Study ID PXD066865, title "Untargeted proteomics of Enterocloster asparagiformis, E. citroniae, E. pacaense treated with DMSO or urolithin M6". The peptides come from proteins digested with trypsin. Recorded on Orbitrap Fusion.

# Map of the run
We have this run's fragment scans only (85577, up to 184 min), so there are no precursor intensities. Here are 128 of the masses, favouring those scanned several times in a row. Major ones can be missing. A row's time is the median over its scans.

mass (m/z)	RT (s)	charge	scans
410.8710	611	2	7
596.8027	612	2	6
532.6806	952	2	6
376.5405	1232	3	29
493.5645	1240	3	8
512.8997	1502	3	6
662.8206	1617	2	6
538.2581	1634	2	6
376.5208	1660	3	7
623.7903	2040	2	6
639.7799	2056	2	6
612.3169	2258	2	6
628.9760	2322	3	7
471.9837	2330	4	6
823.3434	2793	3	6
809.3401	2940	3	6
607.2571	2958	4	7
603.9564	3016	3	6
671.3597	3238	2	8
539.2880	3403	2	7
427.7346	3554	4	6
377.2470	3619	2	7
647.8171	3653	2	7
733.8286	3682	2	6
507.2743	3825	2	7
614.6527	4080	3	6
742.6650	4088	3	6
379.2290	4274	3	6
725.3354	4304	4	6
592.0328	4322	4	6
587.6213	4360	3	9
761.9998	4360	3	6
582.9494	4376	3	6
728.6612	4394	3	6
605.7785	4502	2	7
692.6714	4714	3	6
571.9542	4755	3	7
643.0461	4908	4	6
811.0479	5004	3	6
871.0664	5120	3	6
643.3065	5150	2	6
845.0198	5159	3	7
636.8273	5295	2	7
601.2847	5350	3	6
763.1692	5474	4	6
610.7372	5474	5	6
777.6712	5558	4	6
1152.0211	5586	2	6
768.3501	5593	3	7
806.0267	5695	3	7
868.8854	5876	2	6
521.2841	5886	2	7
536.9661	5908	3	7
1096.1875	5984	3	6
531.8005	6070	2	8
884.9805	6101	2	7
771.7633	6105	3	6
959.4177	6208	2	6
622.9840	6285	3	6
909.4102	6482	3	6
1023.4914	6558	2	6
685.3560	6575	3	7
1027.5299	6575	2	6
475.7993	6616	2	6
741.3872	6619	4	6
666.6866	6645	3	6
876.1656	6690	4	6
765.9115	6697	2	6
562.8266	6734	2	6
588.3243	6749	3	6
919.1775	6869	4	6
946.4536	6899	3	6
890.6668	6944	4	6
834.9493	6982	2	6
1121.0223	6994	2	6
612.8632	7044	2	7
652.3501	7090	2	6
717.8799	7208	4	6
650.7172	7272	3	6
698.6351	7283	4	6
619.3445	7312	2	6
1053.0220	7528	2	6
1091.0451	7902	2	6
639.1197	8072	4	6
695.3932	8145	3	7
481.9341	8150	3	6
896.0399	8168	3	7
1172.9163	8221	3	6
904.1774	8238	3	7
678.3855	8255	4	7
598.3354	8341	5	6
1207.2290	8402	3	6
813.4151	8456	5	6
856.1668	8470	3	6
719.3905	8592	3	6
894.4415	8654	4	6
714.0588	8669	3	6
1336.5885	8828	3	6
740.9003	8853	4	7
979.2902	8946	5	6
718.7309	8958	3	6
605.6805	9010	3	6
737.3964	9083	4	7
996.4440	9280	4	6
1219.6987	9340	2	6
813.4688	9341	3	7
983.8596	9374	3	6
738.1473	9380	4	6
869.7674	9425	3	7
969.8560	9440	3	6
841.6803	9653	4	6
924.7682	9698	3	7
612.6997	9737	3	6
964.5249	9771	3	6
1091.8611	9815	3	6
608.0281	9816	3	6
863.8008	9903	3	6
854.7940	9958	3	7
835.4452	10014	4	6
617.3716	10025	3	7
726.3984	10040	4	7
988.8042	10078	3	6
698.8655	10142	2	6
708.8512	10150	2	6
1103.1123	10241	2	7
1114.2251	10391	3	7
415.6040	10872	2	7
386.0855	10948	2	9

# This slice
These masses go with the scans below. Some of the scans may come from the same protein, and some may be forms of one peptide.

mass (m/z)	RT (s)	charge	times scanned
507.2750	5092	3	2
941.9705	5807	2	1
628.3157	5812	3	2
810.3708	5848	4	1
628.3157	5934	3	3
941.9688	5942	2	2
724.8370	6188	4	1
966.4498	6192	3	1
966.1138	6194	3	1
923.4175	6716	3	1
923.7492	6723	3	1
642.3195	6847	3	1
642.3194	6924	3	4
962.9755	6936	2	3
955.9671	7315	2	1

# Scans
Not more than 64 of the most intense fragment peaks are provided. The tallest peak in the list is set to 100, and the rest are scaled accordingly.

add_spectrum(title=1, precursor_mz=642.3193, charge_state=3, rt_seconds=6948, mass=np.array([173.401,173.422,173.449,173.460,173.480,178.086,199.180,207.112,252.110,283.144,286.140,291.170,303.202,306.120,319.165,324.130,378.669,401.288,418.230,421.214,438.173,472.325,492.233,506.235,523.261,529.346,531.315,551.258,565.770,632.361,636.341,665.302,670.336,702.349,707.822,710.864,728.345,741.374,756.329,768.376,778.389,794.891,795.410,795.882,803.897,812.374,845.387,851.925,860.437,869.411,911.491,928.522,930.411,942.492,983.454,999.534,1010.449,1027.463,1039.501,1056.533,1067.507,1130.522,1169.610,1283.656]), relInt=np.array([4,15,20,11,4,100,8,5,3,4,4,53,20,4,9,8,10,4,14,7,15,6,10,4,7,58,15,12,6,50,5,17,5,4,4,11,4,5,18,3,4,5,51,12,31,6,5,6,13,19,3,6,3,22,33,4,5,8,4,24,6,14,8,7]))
Peak identities: {"303.20": "y3", "418.23": "y4", "531.32": "y5", "632.36": "y6", "942.49": "y8", "1056.53": "y9", "1169.61": "y10", "1283.66": "y11", "710.86": "y12 2+", "768.38": "y13 2+", "803.90": "y14 2+", "860.44": "y15 2+", "319.17": "b2", "756.33": "b6", "378.67": "b6 2+", "869.41": "b7", "983.45": "b8", "492.23": "b8 2+", "1130.52": "b9", "565.77": "b9 2+", "778.39": "y7-NH3", "1039.50": "y9-NH3", "702.35": "y12-NH3 2+", "794.89": "y14-H2O 2+", "851.93": "y15-NH3 2+", "178.09": "a1", "291.17": "a2", "252.11": "internal HN", "286.14": "internal IDG", "324.13": "internal ADH", "438.17": "internal ADHN"}
Proposed sequence: (ac)-YIADHNINFYTIDGVK
Estimated probability: 70%
Close rivals: anything else [30%]

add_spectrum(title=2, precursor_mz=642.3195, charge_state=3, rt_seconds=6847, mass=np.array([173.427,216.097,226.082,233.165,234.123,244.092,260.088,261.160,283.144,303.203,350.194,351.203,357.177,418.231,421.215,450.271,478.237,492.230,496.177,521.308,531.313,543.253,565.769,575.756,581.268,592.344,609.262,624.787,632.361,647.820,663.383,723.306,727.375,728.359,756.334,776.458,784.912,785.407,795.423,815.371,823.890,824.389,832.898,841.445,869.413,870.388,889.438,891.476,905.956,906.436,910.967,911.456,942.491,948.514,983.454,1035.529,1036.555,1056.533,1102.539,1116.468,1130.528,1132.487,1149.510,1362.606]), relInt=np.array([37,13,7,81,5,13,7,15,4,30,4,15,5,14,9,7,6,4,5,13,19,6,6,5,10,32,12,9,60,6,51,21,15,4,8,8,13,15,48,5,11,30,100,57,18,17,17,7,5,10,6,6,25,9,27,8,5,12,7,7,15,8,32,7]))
Peak identities: {"303.20": "y3", "418.23": "y4", "531.31": "y5", "632.36": "y6", "795.42": "y7", "942.49": "y8", "1056.53": "y9", "756.33": "b6", "869.41": "b7", "983.45": "b8", "492.23": "b8 2+", "1130.53": "b9", "565.77": "b9 2+"}
Proposed sequence: (ac)-YIADHNINFYTIDGVK
Estimated probability: 75%
Close rivals: anything else [25%]

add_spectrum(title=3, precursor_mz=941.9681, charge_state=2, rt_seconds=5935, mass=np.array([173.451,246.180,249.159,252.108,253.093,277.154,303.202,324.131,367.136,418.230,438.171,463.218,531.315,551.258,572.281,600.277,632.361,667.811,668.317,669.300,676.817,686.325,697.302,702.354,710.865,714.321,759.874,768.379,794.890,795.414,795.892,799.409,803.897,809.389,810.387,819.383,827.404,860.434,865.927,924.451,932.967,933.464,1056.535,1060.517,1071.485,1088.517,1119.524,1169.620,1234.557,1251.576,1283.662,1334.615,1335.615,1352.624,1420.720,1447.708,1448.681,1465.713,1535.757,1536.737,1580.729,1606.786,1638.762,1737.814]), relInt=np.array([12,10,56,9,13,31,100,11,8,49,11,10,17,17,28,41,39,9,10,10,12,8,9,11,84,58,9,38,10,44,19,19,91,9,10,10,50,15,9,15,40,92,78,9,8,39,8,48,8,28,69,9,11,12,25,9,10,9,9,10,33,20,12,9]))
Peak identities: {"246.18": "y2", "303.20": "y3", "418.23": "y4", "531.32": "y5", "632.36": "y6", "1056.54": "y9", "1169.62": "y10", "1283.66": "y11", "1420.72": "y12", "710.87": "y12 2+", "1535.76": "y13", "768.38": "y13 2+", "1606.79": "y14", "803.90": "y14 2+", "860.43": "y15 2+", "277.15": "b2", "463.22": "b4", "600.28": "b5", "714.32": "b6", "827.40": "b7", "1088.52": "b9", "1251.58": "b10", "1352.62": "b11", "676.82": "b11 2+", "1465.71": "b12", "1580.73": "b13", "819.38": "b14 2+", "702.35": "y12-NH3 2+", "794.89": "y14-H2O 2+", "809.39": "b7-H2O", "1071.49": "b9-NH3", "1234.56": "b10-NH3", "1334.62": "b11-H2O", "667.81": "b11-H2O 2+", "1447.71": "b12-H2O", "1448.68": "b12-NH3", "249.16": "a2", "572.28": "a5", "686.33": "a6", "799.41": "a7", "1060.52": "a9", "932.97": "parent-H2O 2+", "933.46": "parent-NH3 2+", "252.11": "internal HN", "253.09": "internal DH", "324.13": "internal ADH", "367.14": "internal DHN", "438.17": "internal ADHN", "668.32": "b11-H2O 2+ isotope", "1335.62": "b11-H2O isotope"}
Proposed sequence: YIADHNINFYTIDGVK
Estimated probability: 99%

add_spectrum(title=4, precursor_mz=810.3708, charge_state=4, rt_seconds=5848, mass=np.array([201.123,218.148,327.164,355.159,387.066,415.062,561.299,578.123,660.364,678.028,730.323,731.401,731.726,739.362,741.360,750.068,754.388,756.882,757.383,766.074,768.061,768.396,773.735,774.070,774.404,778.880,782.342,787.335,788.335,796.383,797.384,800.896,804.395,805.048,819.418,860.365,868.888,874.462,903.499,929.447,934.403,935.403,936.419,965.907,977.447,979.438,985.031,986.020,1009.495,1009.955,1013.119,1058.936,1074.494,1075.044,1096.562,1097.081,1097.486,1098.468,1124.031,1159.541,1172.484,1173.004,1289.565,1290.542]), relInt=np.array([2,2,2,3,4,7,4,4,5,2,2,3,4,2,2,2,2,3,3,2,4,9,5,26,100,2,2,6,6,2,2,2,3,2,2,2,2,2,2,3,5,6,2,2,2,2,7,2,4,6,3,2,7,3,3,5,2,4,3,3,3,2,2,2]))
Peak identities: {"561.30": "y5", "660.36": "y6", "731.40": "y7", "797.38": "b7", "1009.50": "b9", "1172.48": "b20 2+", "1289.57": "b22 2+"}
Proposed sequence: GM[+15.9949]HKVEVPDSWKNC[+58.0055]EDEGLDYAVVTEGR as its M+1 isotope
Estimated probability: 55%
Close rivals: anything else [45%]

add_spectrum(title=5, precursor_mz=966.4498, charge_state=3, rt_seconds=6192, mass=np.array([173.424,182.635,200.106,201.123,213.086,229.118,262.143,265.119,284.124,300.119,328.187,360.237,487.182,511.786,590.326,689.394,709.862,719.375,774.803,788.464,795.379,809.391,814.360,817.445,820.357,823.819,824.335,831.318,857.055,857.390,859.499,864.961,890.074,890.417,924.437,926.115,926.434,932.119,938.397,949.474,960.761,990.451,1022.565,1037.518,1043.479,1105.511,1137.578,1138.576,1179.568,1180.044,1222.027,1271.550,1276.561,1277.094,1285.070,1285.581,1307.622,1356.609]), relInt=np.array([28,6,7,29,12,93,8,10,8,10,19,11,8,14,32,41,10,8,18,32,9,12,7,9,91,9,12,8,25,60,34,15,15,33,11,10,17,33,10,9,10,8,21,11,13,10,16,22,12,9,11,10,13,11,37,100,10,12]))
Peak identities: {"360.24": "y3", "590.33": "y5", "689.39": "y6", "788.46": "y7", "859.50": "y8", "1022.57": "y9", "511.79": "y9 2+", "1285.07": "y22 2+", "857.06": "y22 3+", "890.07": "y23 3+", "229.12": "b2", "328.19": "b3", "709.86": "y13-H2O 2+", "1276.56": "y22-NH3 2+", "924.44": "b8-NH3", "201.12": "a2", "300.12": "internal PDS", "857.39": "y22 3+ isotope", "890.42": "y23 3+ isotope", "1285.58": "y22 2+ isotope"}
Proposed sequence: VEVPDSWKNC[+58.0055]EDEGLDYAVVTEGRK as its M+1 isotope
Estimated probability: 90%

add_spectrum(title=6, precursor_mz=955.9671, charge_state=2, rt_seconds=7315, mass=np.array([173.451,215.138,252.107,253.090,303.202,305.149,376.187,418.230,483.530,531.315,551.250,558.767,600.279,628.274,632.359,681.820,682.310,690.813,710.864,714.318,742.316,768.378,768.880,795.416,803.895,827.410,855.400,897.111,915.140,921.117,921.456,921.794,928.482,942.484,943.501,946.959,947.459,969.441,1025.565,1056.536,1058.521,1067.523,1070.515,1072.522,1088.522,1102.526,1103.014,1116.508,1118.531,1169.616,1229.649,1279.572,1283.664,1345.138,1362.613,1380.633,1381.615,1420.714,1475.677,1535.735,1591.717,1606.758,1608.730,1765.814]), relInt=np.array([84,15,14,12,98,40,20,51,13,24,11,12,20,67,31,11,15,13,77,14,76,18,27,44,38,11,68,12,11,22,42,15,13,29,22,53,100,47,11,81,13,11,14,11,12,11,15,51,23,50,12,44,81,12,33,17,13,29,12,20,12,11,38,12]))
Peak identities: {"303.20": "y3", "418.23": "y4", "531.32": "y5", "632.36": "y6", "795.42": "y7", "942.48": "y8", "1056.54": "y9", "1169.62": "y10", "1283.66": "y11", "1420.71": "y12", "710.86": "y12 2+", "1535.74": "y13", "768.38": "y13 2+", "803.90": "y14 2+", "305.15": "b2", "376.19": "b3", "628.27": "b5", "742.32": "b6", "855.40": "b7", "969.44": "b8", "1116.51": "b9", "1279.57": "b10", "1380.63": "b11", "690.81": "b11 2+", "1608.73": "b13", "1362.61": "b11-H2O", "682.31": "b11-NH3 2+", "1475.68": "b12-H2O", "1591.72": "b13-NH3", "600.28": "a5", "714.32": "a6", "946.96": "parent-H2O 2+", "947.46": "parent-NH3 2+", "215.14": "internal TI", "252.11": "internal HN", "768.88": "y13 2+ isotope"}
Proposed sequence: (fo)-YIADHNINFYTIDGVK
Estimated probability: 35%
Close rivals: anything else [65%]

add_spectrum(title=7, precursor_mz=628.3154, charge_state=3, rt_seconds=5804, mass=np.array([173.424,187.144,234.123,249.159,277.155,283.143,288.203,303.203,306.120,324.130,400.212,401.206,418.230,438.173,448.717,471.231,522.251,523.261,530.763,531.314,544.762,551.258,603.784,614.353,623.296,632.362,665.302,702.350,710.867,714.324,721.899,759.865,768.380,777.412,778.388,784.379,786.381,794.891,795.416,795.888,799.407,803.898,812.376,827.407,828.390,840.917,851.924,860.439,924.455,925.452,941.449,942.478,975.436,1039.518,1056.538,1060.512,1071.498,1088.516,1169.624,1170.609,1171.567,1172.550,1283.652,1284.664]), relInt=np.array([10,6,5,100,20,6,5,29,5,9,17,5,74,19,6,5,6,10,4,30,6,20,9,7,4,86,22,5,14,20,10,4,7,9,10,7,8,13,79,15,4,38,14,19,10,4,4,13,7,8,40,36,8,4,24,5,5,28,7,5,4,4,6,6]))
Same neutral mass as scan 3, in a different charge state, but 2 min earlier. Recurring here: that scan's y5, y6, y9, y10, y12 2+, y13 2+, y14 2+ and y15 2+.
Peak identities: {"303.20": "y3", "418.23": "y4", "531.31": "y5", "632.36": "y6", "1056.54": "y9", "1169.62": "y10", "710.87": "y12 2+", "768.38": "y13 2+", "803.90": "y14 2+", "860.44": "y15 2+", "277.16": "b2", "714.32": "b6", "827.41": "b7", "941.45": "b8", "471.23": "b8 2+", "1088.52": "b9", "544.76": "b9 2+", "401.21": "y4-NH3", "614.35": "y6-H2O", "777.41": "y7-H2O", "1039.52": "y9-NH3", "702.35": "y12-NH3 2+", "759.87": "y13-NH3 2+", "794.89": "y14-H2O 2+", "851.92": "y15-NH3 2+", "1071.50": "b9-NH3", "249.16": "a2", "799.41": "a7", "324.13": "internal ADH", "438.17": "internal ADHN"}
Proposed sequence: YIADHNINFYTIDGVK
Estimated probability: 99%

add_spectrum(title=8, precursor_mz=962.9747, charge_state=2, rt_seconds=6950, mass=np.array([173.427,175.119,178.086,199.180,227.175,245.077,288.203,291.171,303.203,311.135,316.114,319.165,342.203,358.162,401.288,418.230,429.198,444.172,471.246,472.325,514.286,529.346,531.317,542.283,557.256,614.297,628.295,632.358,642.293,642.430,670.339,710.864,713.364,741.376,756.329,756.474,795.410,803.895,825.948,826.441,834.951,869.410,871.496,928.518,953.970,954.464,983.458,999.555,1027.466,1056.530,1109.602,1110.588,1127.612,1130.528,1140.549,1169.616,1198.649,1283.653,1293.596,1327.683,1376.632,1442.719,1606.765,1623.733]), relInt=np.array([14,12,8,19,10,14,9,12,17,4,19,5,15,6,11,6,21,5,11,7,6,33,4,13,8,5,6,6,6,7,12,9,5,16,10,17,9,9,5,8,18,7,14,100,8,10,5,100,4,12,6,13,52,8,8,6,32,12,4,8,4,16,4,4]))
Compared with scan 7, the neutral mass is about 42.01 Da heavier. The peaks in common include scan 7's y3, y4, y5, y6, y9, y10, y12 2+ and y14 2+. Shifted by that mass: scan 7's b2 to 319.17, b6 to 756.33, b7 to 869.41, b8 to 983.46, b9 to 1130.53.
Peak identities: {"303.20": "y3", "418.23": "y4", "531.32": "y5", "632.36": "y6", "795.41": "y7", "1056.53": "y9", "1169.62": "y10", "1283.65": "y11", "710.86": "y12 2+", "1606.77": "y14", "803.90": "y14 2+", "319.17": "b2", "642.29": "b5", "756.33": "b6", "869.41": "b7", "983.46": "b8", "1130.53": "b9", "1293.60": "b10", "514.29": "y5-NH3", "557.26": "b9-NH3 2+", "1376.63": "b11-H2O", "178.09": "a1", "291.17": "a2", "614.30": "a5", "953.97": "parent-H2O 2+", "954.46": "parent-NH3 2+"}
Proposed sequence: (ac)-YIADHNINFYTIDGVK
Estimated probability: 55%
Close rivals: anything else [45%]

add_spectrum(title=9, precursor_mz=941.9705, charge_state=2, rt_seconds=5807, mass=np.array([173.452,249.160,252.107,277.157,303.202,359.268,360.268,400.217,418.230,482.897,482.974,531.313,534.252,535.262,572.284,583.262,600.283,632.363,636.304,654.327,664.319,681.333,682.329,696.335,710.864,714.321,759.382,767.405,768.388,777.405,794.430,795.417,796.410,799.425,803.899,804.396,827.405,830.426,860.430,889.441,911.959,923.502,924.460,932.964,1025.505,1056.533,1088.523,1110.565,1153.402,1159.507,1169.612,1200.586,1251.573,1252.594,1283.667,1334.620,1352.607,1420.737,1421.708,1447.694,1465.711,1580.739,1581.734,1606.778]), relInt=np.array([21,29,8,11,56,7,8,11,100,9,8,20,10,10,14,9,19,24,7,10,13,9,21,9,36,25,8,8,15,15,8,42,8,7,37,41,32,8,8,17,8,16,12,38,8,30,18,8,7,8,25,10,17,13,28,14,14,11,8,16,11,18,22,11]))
Same neutral mass as scan 7, in a different charge state and at about the same time. The peaks in common include scan 7's y5, y6, y9, y10, y12 2+, y13 2+, y14 2+ and y15 2+.
Peak identities: {"303.20": "y3", "418.23": "y4", "531.31": "y5", "632.36": "y6", "795.42": "y7", "1056.53": "y9", "1169.61": "y10", "1283.67": "y11", "1420.74": "y12", "710.86": "y12 2+", "768.39": "y13 2+", "1606.78": "y14", "803.90": "y14 2+", "860.43": "y15 2+", "277.16": "b2", "600.28": "b5", "714.32": "b6", "827.41": "b7", "1088.52": "b9", "1251.57": "b10", "1352.61": "b11", "1465.71": "b12", "1580.74": "b13", "400.22": "y4-H2O", "777.41": "y7-H2O", "759.38": "y13-H2O 2+", "1334.62": "b11-H2O", "1447.69": "b12-H2O", "249.16": "a2", "572.28": "a5", "932.96": "parent-H2O 2+", "252.11": "internal HN", "804.40": "y14 2+ isotope", "1581.73": "b13 isotope"}
Proposed sequence: YIADHNINFYTIDGVK
Estimated probability: 99%

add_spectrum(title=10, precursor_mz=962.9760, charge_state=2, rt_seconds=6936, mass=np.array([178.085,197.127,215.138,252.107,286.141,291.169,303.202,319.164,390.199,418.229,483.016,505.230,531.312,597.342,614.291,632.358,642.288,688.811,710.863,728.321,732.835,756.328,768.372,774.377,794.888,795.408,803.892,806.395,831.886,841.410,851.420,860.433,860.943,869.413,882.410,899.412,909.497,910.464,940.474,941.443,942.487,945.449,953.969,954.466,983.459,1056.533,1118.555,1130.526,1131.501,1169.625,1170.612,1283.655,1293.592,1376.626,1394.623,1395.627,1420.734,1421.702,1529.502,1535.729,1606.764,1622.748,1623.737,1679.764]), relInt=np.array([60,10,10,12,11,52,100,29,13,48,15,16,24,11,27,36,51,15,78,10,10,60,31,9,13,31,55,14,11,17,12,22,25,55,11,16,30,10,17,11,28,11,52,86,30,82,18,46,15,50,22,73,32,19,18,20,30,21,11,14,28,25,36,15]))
Relative to scan 9, this peptide measures about 42.01 Da heavier. The peaks in common include scan 9's y10, y11, y12, y12 2+, y13 2+, y14, y14 2+ and y15 2+. Moved by the same mass: scan 9's b2 to 319.16, b5 to 642.29, b6 to 756.33, b7 to 869.41, b9 to 1130.53.
Peak identities: {"303.20": "y3", "418.23": "y4", "531.31": "y5", "632.36": "y6", "942.49": "y8", "1056.53": "y9", "1169.63": "y10", "1283.66": "y11", "1420.73": "y12", "710.86": "y12 2+", "1535.73": "y13", "768.37": "y13 2+", "1606.76": "y14", "803.89": "y14 2+", "860.43": "y15 2+", "319.16": "b2", "390.20": "b3", "505.23": "b4", "642.29": "b5", "756.33": "b6", "869.41": "b7", "983.46": "b8", "1130.53": "b9", "1293.59": "b10", "1394.62": "b11", "1622.75": "b13", "1679.76": "b14", "794.89": "y14-H2O 2+", "1376.63": "b11-H2O", "688.81": "b11-H2O 2+", "831.89": "b14-NH3 2+", "178.09": "a1", "291.17": "a2", "614.29": "a5", "953.97": "parent-H2O 2+", "954.47": "parent-NH3 2+", "197.13": "internal TI-H2O", "215.14": "internal TI", "252.11": "internal HN", "286.14": "internal IDG", "1395.63": "b11 isotope"}
Proposed sequence: (ac)-YIADHNINFYTIDGVK
Estimated probability: 50%
Close rivals: anything else [50%]

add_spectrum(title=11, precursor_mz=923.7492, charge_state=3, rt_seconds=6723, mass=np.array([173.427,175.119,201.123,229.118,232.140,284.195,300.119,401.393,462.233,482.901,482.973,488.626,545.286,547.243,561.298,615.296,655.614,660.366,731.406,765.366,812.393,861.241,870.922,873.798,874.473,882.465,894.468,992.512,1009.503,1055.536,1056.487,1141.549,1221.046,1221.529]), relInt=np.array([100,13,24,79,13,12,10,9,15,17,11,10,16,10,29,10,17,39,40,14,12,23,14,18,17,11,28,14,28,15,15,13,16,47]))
Peak identities: {"175.12": "y1", "232.14": "y2", "462.23": "y4", "561.30": "y5", "660.37": "y6", "731.41": "y7", "894.47": "y8", "1009.50": "y9", "1221.05": "y21 2+", "229.12": "b2", "201.12": "a2", "300.12": "internal PDS"}
Proposed sequence: VEVPDSWKNC[+58.0055]EDEGLDYAVVTEGR as its M+1 isotope
Estimated probability: 75%
Close rivals: VEVPDSWKN[+0.9840]C[+58.0055]EDEGLDYAVVTEGR [15%]

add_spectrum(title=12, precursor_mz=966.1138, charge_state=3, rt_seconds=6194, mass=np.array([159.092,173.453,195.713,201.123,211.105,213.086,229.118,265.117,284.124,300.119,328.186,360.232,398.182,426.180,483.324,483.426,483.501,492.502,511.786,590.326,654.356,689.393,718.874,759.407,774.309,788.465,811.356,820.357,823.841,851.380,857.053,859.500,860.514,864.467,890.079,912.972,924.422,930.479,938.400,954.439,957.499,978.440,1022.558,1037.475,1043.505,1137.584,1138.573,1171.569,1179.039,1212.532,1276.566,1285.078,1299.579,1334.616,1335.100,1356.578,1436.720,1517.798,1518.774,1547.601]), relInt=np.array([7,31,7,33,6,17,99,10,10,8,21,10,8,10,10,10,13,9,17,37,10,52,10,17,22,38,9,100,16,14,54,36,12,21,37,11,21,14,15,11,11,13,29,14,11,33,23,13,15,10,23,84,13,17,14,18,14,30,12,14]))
Peak identities: {"360.23": "y3", "590.33": "y5", "689.39": "y6", "788.47": "y7", "859.50": "y8", "1022.56": "y9", "511.79": "y9 2+", "1137.58": "y10", "654.36": "y12 2+", "1436.72": "y13", "718.87": "y13 2+", "978.44": "y17 2+", "1179.04": "y20 2+", "1285.08": "y22 2+", "857.05": "y22 3+", "1334.62": "y23 2+", "890.08": "y23 3+", "229.12": "b2", "328.19": "b3", "823.84": "b14 2+", "1276.57": "y22-NH3 2+", "211.11": "b2-H2O", "201.12": "a2", "213.09": "internal PD", "300.12": "internal PDS", "159.09": "W immonium"}
Proposed sequence: VEVPDSWKNC[+58.0055]EDEGLDYAVVTEGRK
Estimated probability: 90%

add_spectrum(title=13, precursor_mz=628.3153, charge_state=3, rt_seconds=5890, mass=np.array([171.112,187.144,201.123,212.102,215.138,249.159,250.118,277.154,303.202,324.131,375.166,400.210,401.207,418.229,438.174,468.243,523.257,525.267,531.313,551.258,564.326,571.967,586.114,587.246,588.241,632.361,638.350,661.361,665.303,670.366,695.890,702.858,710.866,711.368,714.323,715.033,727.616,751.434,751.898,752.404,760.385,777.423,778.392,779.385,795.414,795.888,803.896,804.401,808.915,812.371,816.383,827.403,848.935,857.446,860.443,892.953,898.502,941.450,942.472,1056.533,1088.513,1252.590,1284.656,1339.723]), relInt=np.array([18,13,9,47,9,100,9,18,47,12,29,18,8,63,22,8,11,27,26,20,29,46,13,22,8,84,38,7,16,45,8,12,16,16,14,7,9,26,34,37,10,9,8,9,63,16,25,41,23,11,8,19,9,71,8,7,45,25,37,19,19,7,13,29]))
Same precursor as scan 7. The peaks in common include scan 7's y3, y4, y5, y6, y9, y12 2+, y14 2+ and y15 2+.
Peak identities: {"303.20": "y3", "418.23": "y4", "531.31": "y5", "632.36": "y6", "1056.53": "y9", "710.87": "y12 2+", "803.90": "y14 2+", "860.44": "y15 2+", "277.15": "b2", "714.32": "b6", "827.40": "b7", "941.45": "b8", "1088.51": "b9", "401.21": "y4-NH3", "778.39": "y7-NH3", "249.16": "a2", "324.13": "internal ADH", "438.17": "internal ADHN", "711.37": "y12 2+ isotope", "804.40": "y14 2+ isotope"}
Proposed sequence: YIADHNINFYTIDGVK
Estimated probability: 99%
Looks chimeric with: VAPNYPDTKFLLGTGYK, charge 3, m/z 628.67; its peaks: b2 171.11, y4 468.24, y5 525.27, y6 638.35, y7 751.43, y8 898.50, y12 1339.72

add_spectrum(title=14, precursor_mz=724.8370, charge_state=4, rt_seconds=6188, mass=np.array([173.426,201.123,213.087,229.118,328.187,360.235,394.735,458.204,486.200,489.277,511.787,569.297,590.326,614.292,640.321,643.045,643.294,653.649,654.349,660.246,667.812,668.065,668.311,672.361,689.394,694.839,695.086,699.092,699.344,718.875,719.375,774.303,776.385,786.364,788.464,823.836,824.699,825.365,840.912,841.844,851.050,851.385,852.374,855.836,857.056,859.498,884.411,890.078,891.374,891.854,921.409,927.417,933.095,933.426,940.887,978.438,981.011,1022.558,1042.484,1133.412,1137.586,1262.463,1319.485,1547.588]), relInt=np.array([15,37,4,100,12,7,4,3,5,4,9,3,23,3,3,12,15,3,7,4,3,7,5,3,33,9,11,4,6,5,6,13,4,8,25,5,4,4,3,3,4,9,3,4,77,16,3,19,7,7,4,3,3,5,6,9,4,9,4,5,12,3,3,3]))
Same neutral mass as scan 12, at another charge and at about the same time. The peaks in common include scan 12's y9, y9 2+, y10, y12 2+, y13 2+, y17 2+, y22 3+ and y23 3+.
Peak identities: {"360.24": "y3", "489.28": "y4", "590.33": "y5", "689.39": "y6", "788.46": "y7", "394.74": "y7 2+", "859.50": "y8", "1022.56": "y9", "511.79": "y9 2+", "1137.59": "y10", "569.30": "y10 2+", "654.35": "y12 2+", "718.88": "y13 2+", "776.39": "y14 2+", "840.91": "y15 2+", "921.41": "y16 2+", "978.44": "y17 2+", "1042.48": "y18 2+", "786.36": "y20 3+", "824.70": "y21 3+", "857.06": "y22 3+", "643.05": "y22 4+", "890.08": "y23 3+", "667.81": "y23 4+", "933.10": "y24 3+", "229.12": "b2", "328.19": "b3", "823.84": "b14 2+", "672.36": "y6-NH3", "201.12": "a2", "213.09": "internal PD", "486.20": "internal PDSW", "614.29": "internal PDSWK", "643.29": "y22 4+ isotope", "668.07": "y23 4+ isotope", "668.31": "y23 4+ 2nd isotope", "719.38": "y13 2+ isotope", "933.43": "y24 3+ isotope"}
Proposed sequence: VEVPDSWKNC[+58.0055]EDEGLDYAVVTEGRK
Estimated probability: 90%

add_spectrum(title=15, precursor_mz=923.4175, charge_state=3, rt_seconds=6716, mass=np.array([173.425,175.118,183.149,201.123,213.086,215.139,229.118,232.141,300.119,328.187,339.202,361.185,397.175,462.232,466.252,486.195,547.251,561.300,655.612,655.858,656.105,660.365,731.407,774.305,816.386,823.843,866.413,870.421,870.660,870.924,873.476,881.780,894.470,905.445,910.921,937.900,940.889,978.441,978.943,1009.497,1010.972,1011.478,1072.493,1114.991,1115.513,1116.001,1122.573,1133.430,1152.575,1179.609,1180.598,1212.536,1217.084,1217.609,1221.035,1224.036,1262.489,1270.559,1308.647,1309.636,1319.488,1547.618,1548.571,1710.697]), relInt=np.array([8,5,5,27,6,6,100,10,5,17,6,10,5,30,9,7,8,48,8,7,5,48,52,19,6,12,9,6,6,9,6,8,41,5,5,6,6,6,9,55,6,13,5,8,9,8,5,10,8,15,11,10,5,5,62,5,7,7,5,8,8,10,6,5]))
Compared with scan 14, the neutral mass is about 128.09 Da lighter. Shared peaks include scan 14's b2, b3 and b14 2+. Shifted by that mass: that scan's y3 to 232.14 (y2 here), y4 to 361.19 (y3 here), y5 to 462.23 (y4 here), y6 to 561.30 (y5 here), y7 to 660.37 (y6 here).
Peak identities: {"175.12": "y1", "232.14": "y2", "361.19": "y3", "462.23": "y4", "561.30": "y5", "660.37": "y6", "731.41": "y7", "894.47": "y8", "1009.50": "y9", "1122.57": "y10", "1179.61": "y11", "1308.65": "y12", "978.44": "y17 2+", "1114.99": "y19 2+", "1221.04": "y21 2+", "1270.56": "y22 2+", "229.12": "b2", "328.19": "b3", "823.84": "b14 2+", "937.90": "b16 2+", "1212.54": "y21-NH3 2+", "201.12": "a2", "213.09": "internal PD", "300.12": "internal PDS", "978.94": "y17 2+ isotope"}
Proposed sequence: VEVPDSWKNC[+58.0055]EDEGLDYAVVTEGR
Estimated probability: 90%

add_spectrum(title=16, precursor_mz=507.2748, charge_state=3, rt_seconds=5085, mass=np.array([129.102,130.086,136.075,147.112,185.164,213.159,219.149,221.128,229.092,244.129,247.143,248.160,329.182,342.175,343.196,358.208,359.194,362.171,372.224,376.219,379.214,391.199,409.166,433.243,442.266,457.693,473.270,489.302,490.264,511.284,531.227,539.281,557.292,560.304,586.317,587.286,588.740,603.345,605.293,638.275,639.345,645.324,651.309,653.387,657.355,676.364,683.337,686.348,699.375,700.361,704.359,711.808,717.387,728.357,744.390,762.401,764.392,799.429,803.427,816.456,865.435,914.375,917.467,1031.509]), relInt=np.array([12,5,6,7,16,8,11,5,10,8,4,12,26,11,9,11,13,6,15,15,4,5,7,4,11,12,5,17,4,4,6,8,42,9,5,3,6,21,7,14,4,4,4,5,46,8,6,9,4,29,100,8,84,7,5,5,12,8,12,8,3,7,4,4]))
Peak identities: {"147.11": "y1", "248.16": "y2", "376.22": "y3", "489.30": "y4", "603.35": "y5", "717.39": "y6", "359.19": "y6 2+", "816.46": "y7", "244.13": "b2", "343.20": "b3", "442.27": "b4", "557.29": "b5", "704.36": "b6", "803.43": "b7", "917.47": "b8", "1031.51": "b9", "129.10": "y1-H2O", "130.09": "y1-NH3", "358.21": "y3-H2O", "586.32": "y5-NH3", "699.38": "y6-H2O", "700.36": "y6-NH3", "799.43": "y7-NH3", "539.28": "b5-H2O", "686.35": "b6-H2O", "676.36": "a6", "219.15": "internal FV-CO", "229.09": "internal NN", "247.14": "internal FV", "342.18": "internal NNI", "362.17": "internal VDF"}
Proposed sequence: KDVVDFVNNIQTK
Estimated probability: 99%

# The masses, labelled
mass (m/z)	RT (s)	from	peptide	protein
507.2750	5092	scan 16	KDVVDFVNNIQTK	nifJ
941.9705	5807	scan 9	YIADHNINFYTIDGVK	nifJ
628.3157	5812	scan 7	YIADHNINFYTIDGVK	nifJ
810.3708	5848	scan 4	GM[+15.9949]HKVEVPDSWKNC[+58.0055]EDEGLDYAVVTEGR as its M+1 isotope (uncertain)	nifJ, if the peptide is right
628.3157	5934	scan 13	YIADHNINFYTIDGVK	nifJ
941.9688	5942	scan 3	YIADHNINFYTIDGVK	nifJ
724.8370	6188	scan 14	VEVPDSWKNC[+58.0055]EDEGLDYAVVTEGRK	nifJ
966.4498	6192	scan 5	VEVPDSWKNC[+58.0055]EDEGLDYAVVTEGRK as its M+1 isotope	nifJ
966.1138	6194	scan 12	VEVPDSWKNC[+58.0055]EDEGLDYAVVTEGRK	nifJ
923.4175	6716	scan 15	VEVPDSWKNC[+58.0055]EDEGLDYAVVTEGR	nifJ
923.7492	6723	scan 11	VEVPDSWKNC[+58.0055]EDEGLDYAVVTEGR as its M+1 isotope (uncertain)	nifJ
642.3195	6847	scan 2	(ac)-YIADHNINFYTIDGVK (uncertain)	nifJ, if the peptide is right
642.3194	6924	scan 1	(ac)-YIADHNINFYTIDGVK (uncertain)	nifJ, if the peptide is right
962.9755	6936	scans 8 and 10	(ac)-YIADHNINFYTIDGVK (uncertain)	nifJ, if the peptide is right
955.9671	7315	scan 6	(fo)-YIADHNINFYTIDGVK (only a guess)	nifJ, if the peptide is right

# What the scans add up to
- Scans 3, 5, 7, 9, 11, 12, 13, 14, 15 and 16: 4 peptides of Pyruvate:ferredoxin (Flavodoxin) oxidoreductase (nifJ, A0ABV1D9L2, Enterocloster hominis). These scans cover residues 528-543 and 612-648 of its 936 residues. Scans 1, 2, 4, 6, 8 and 10 may belong here too.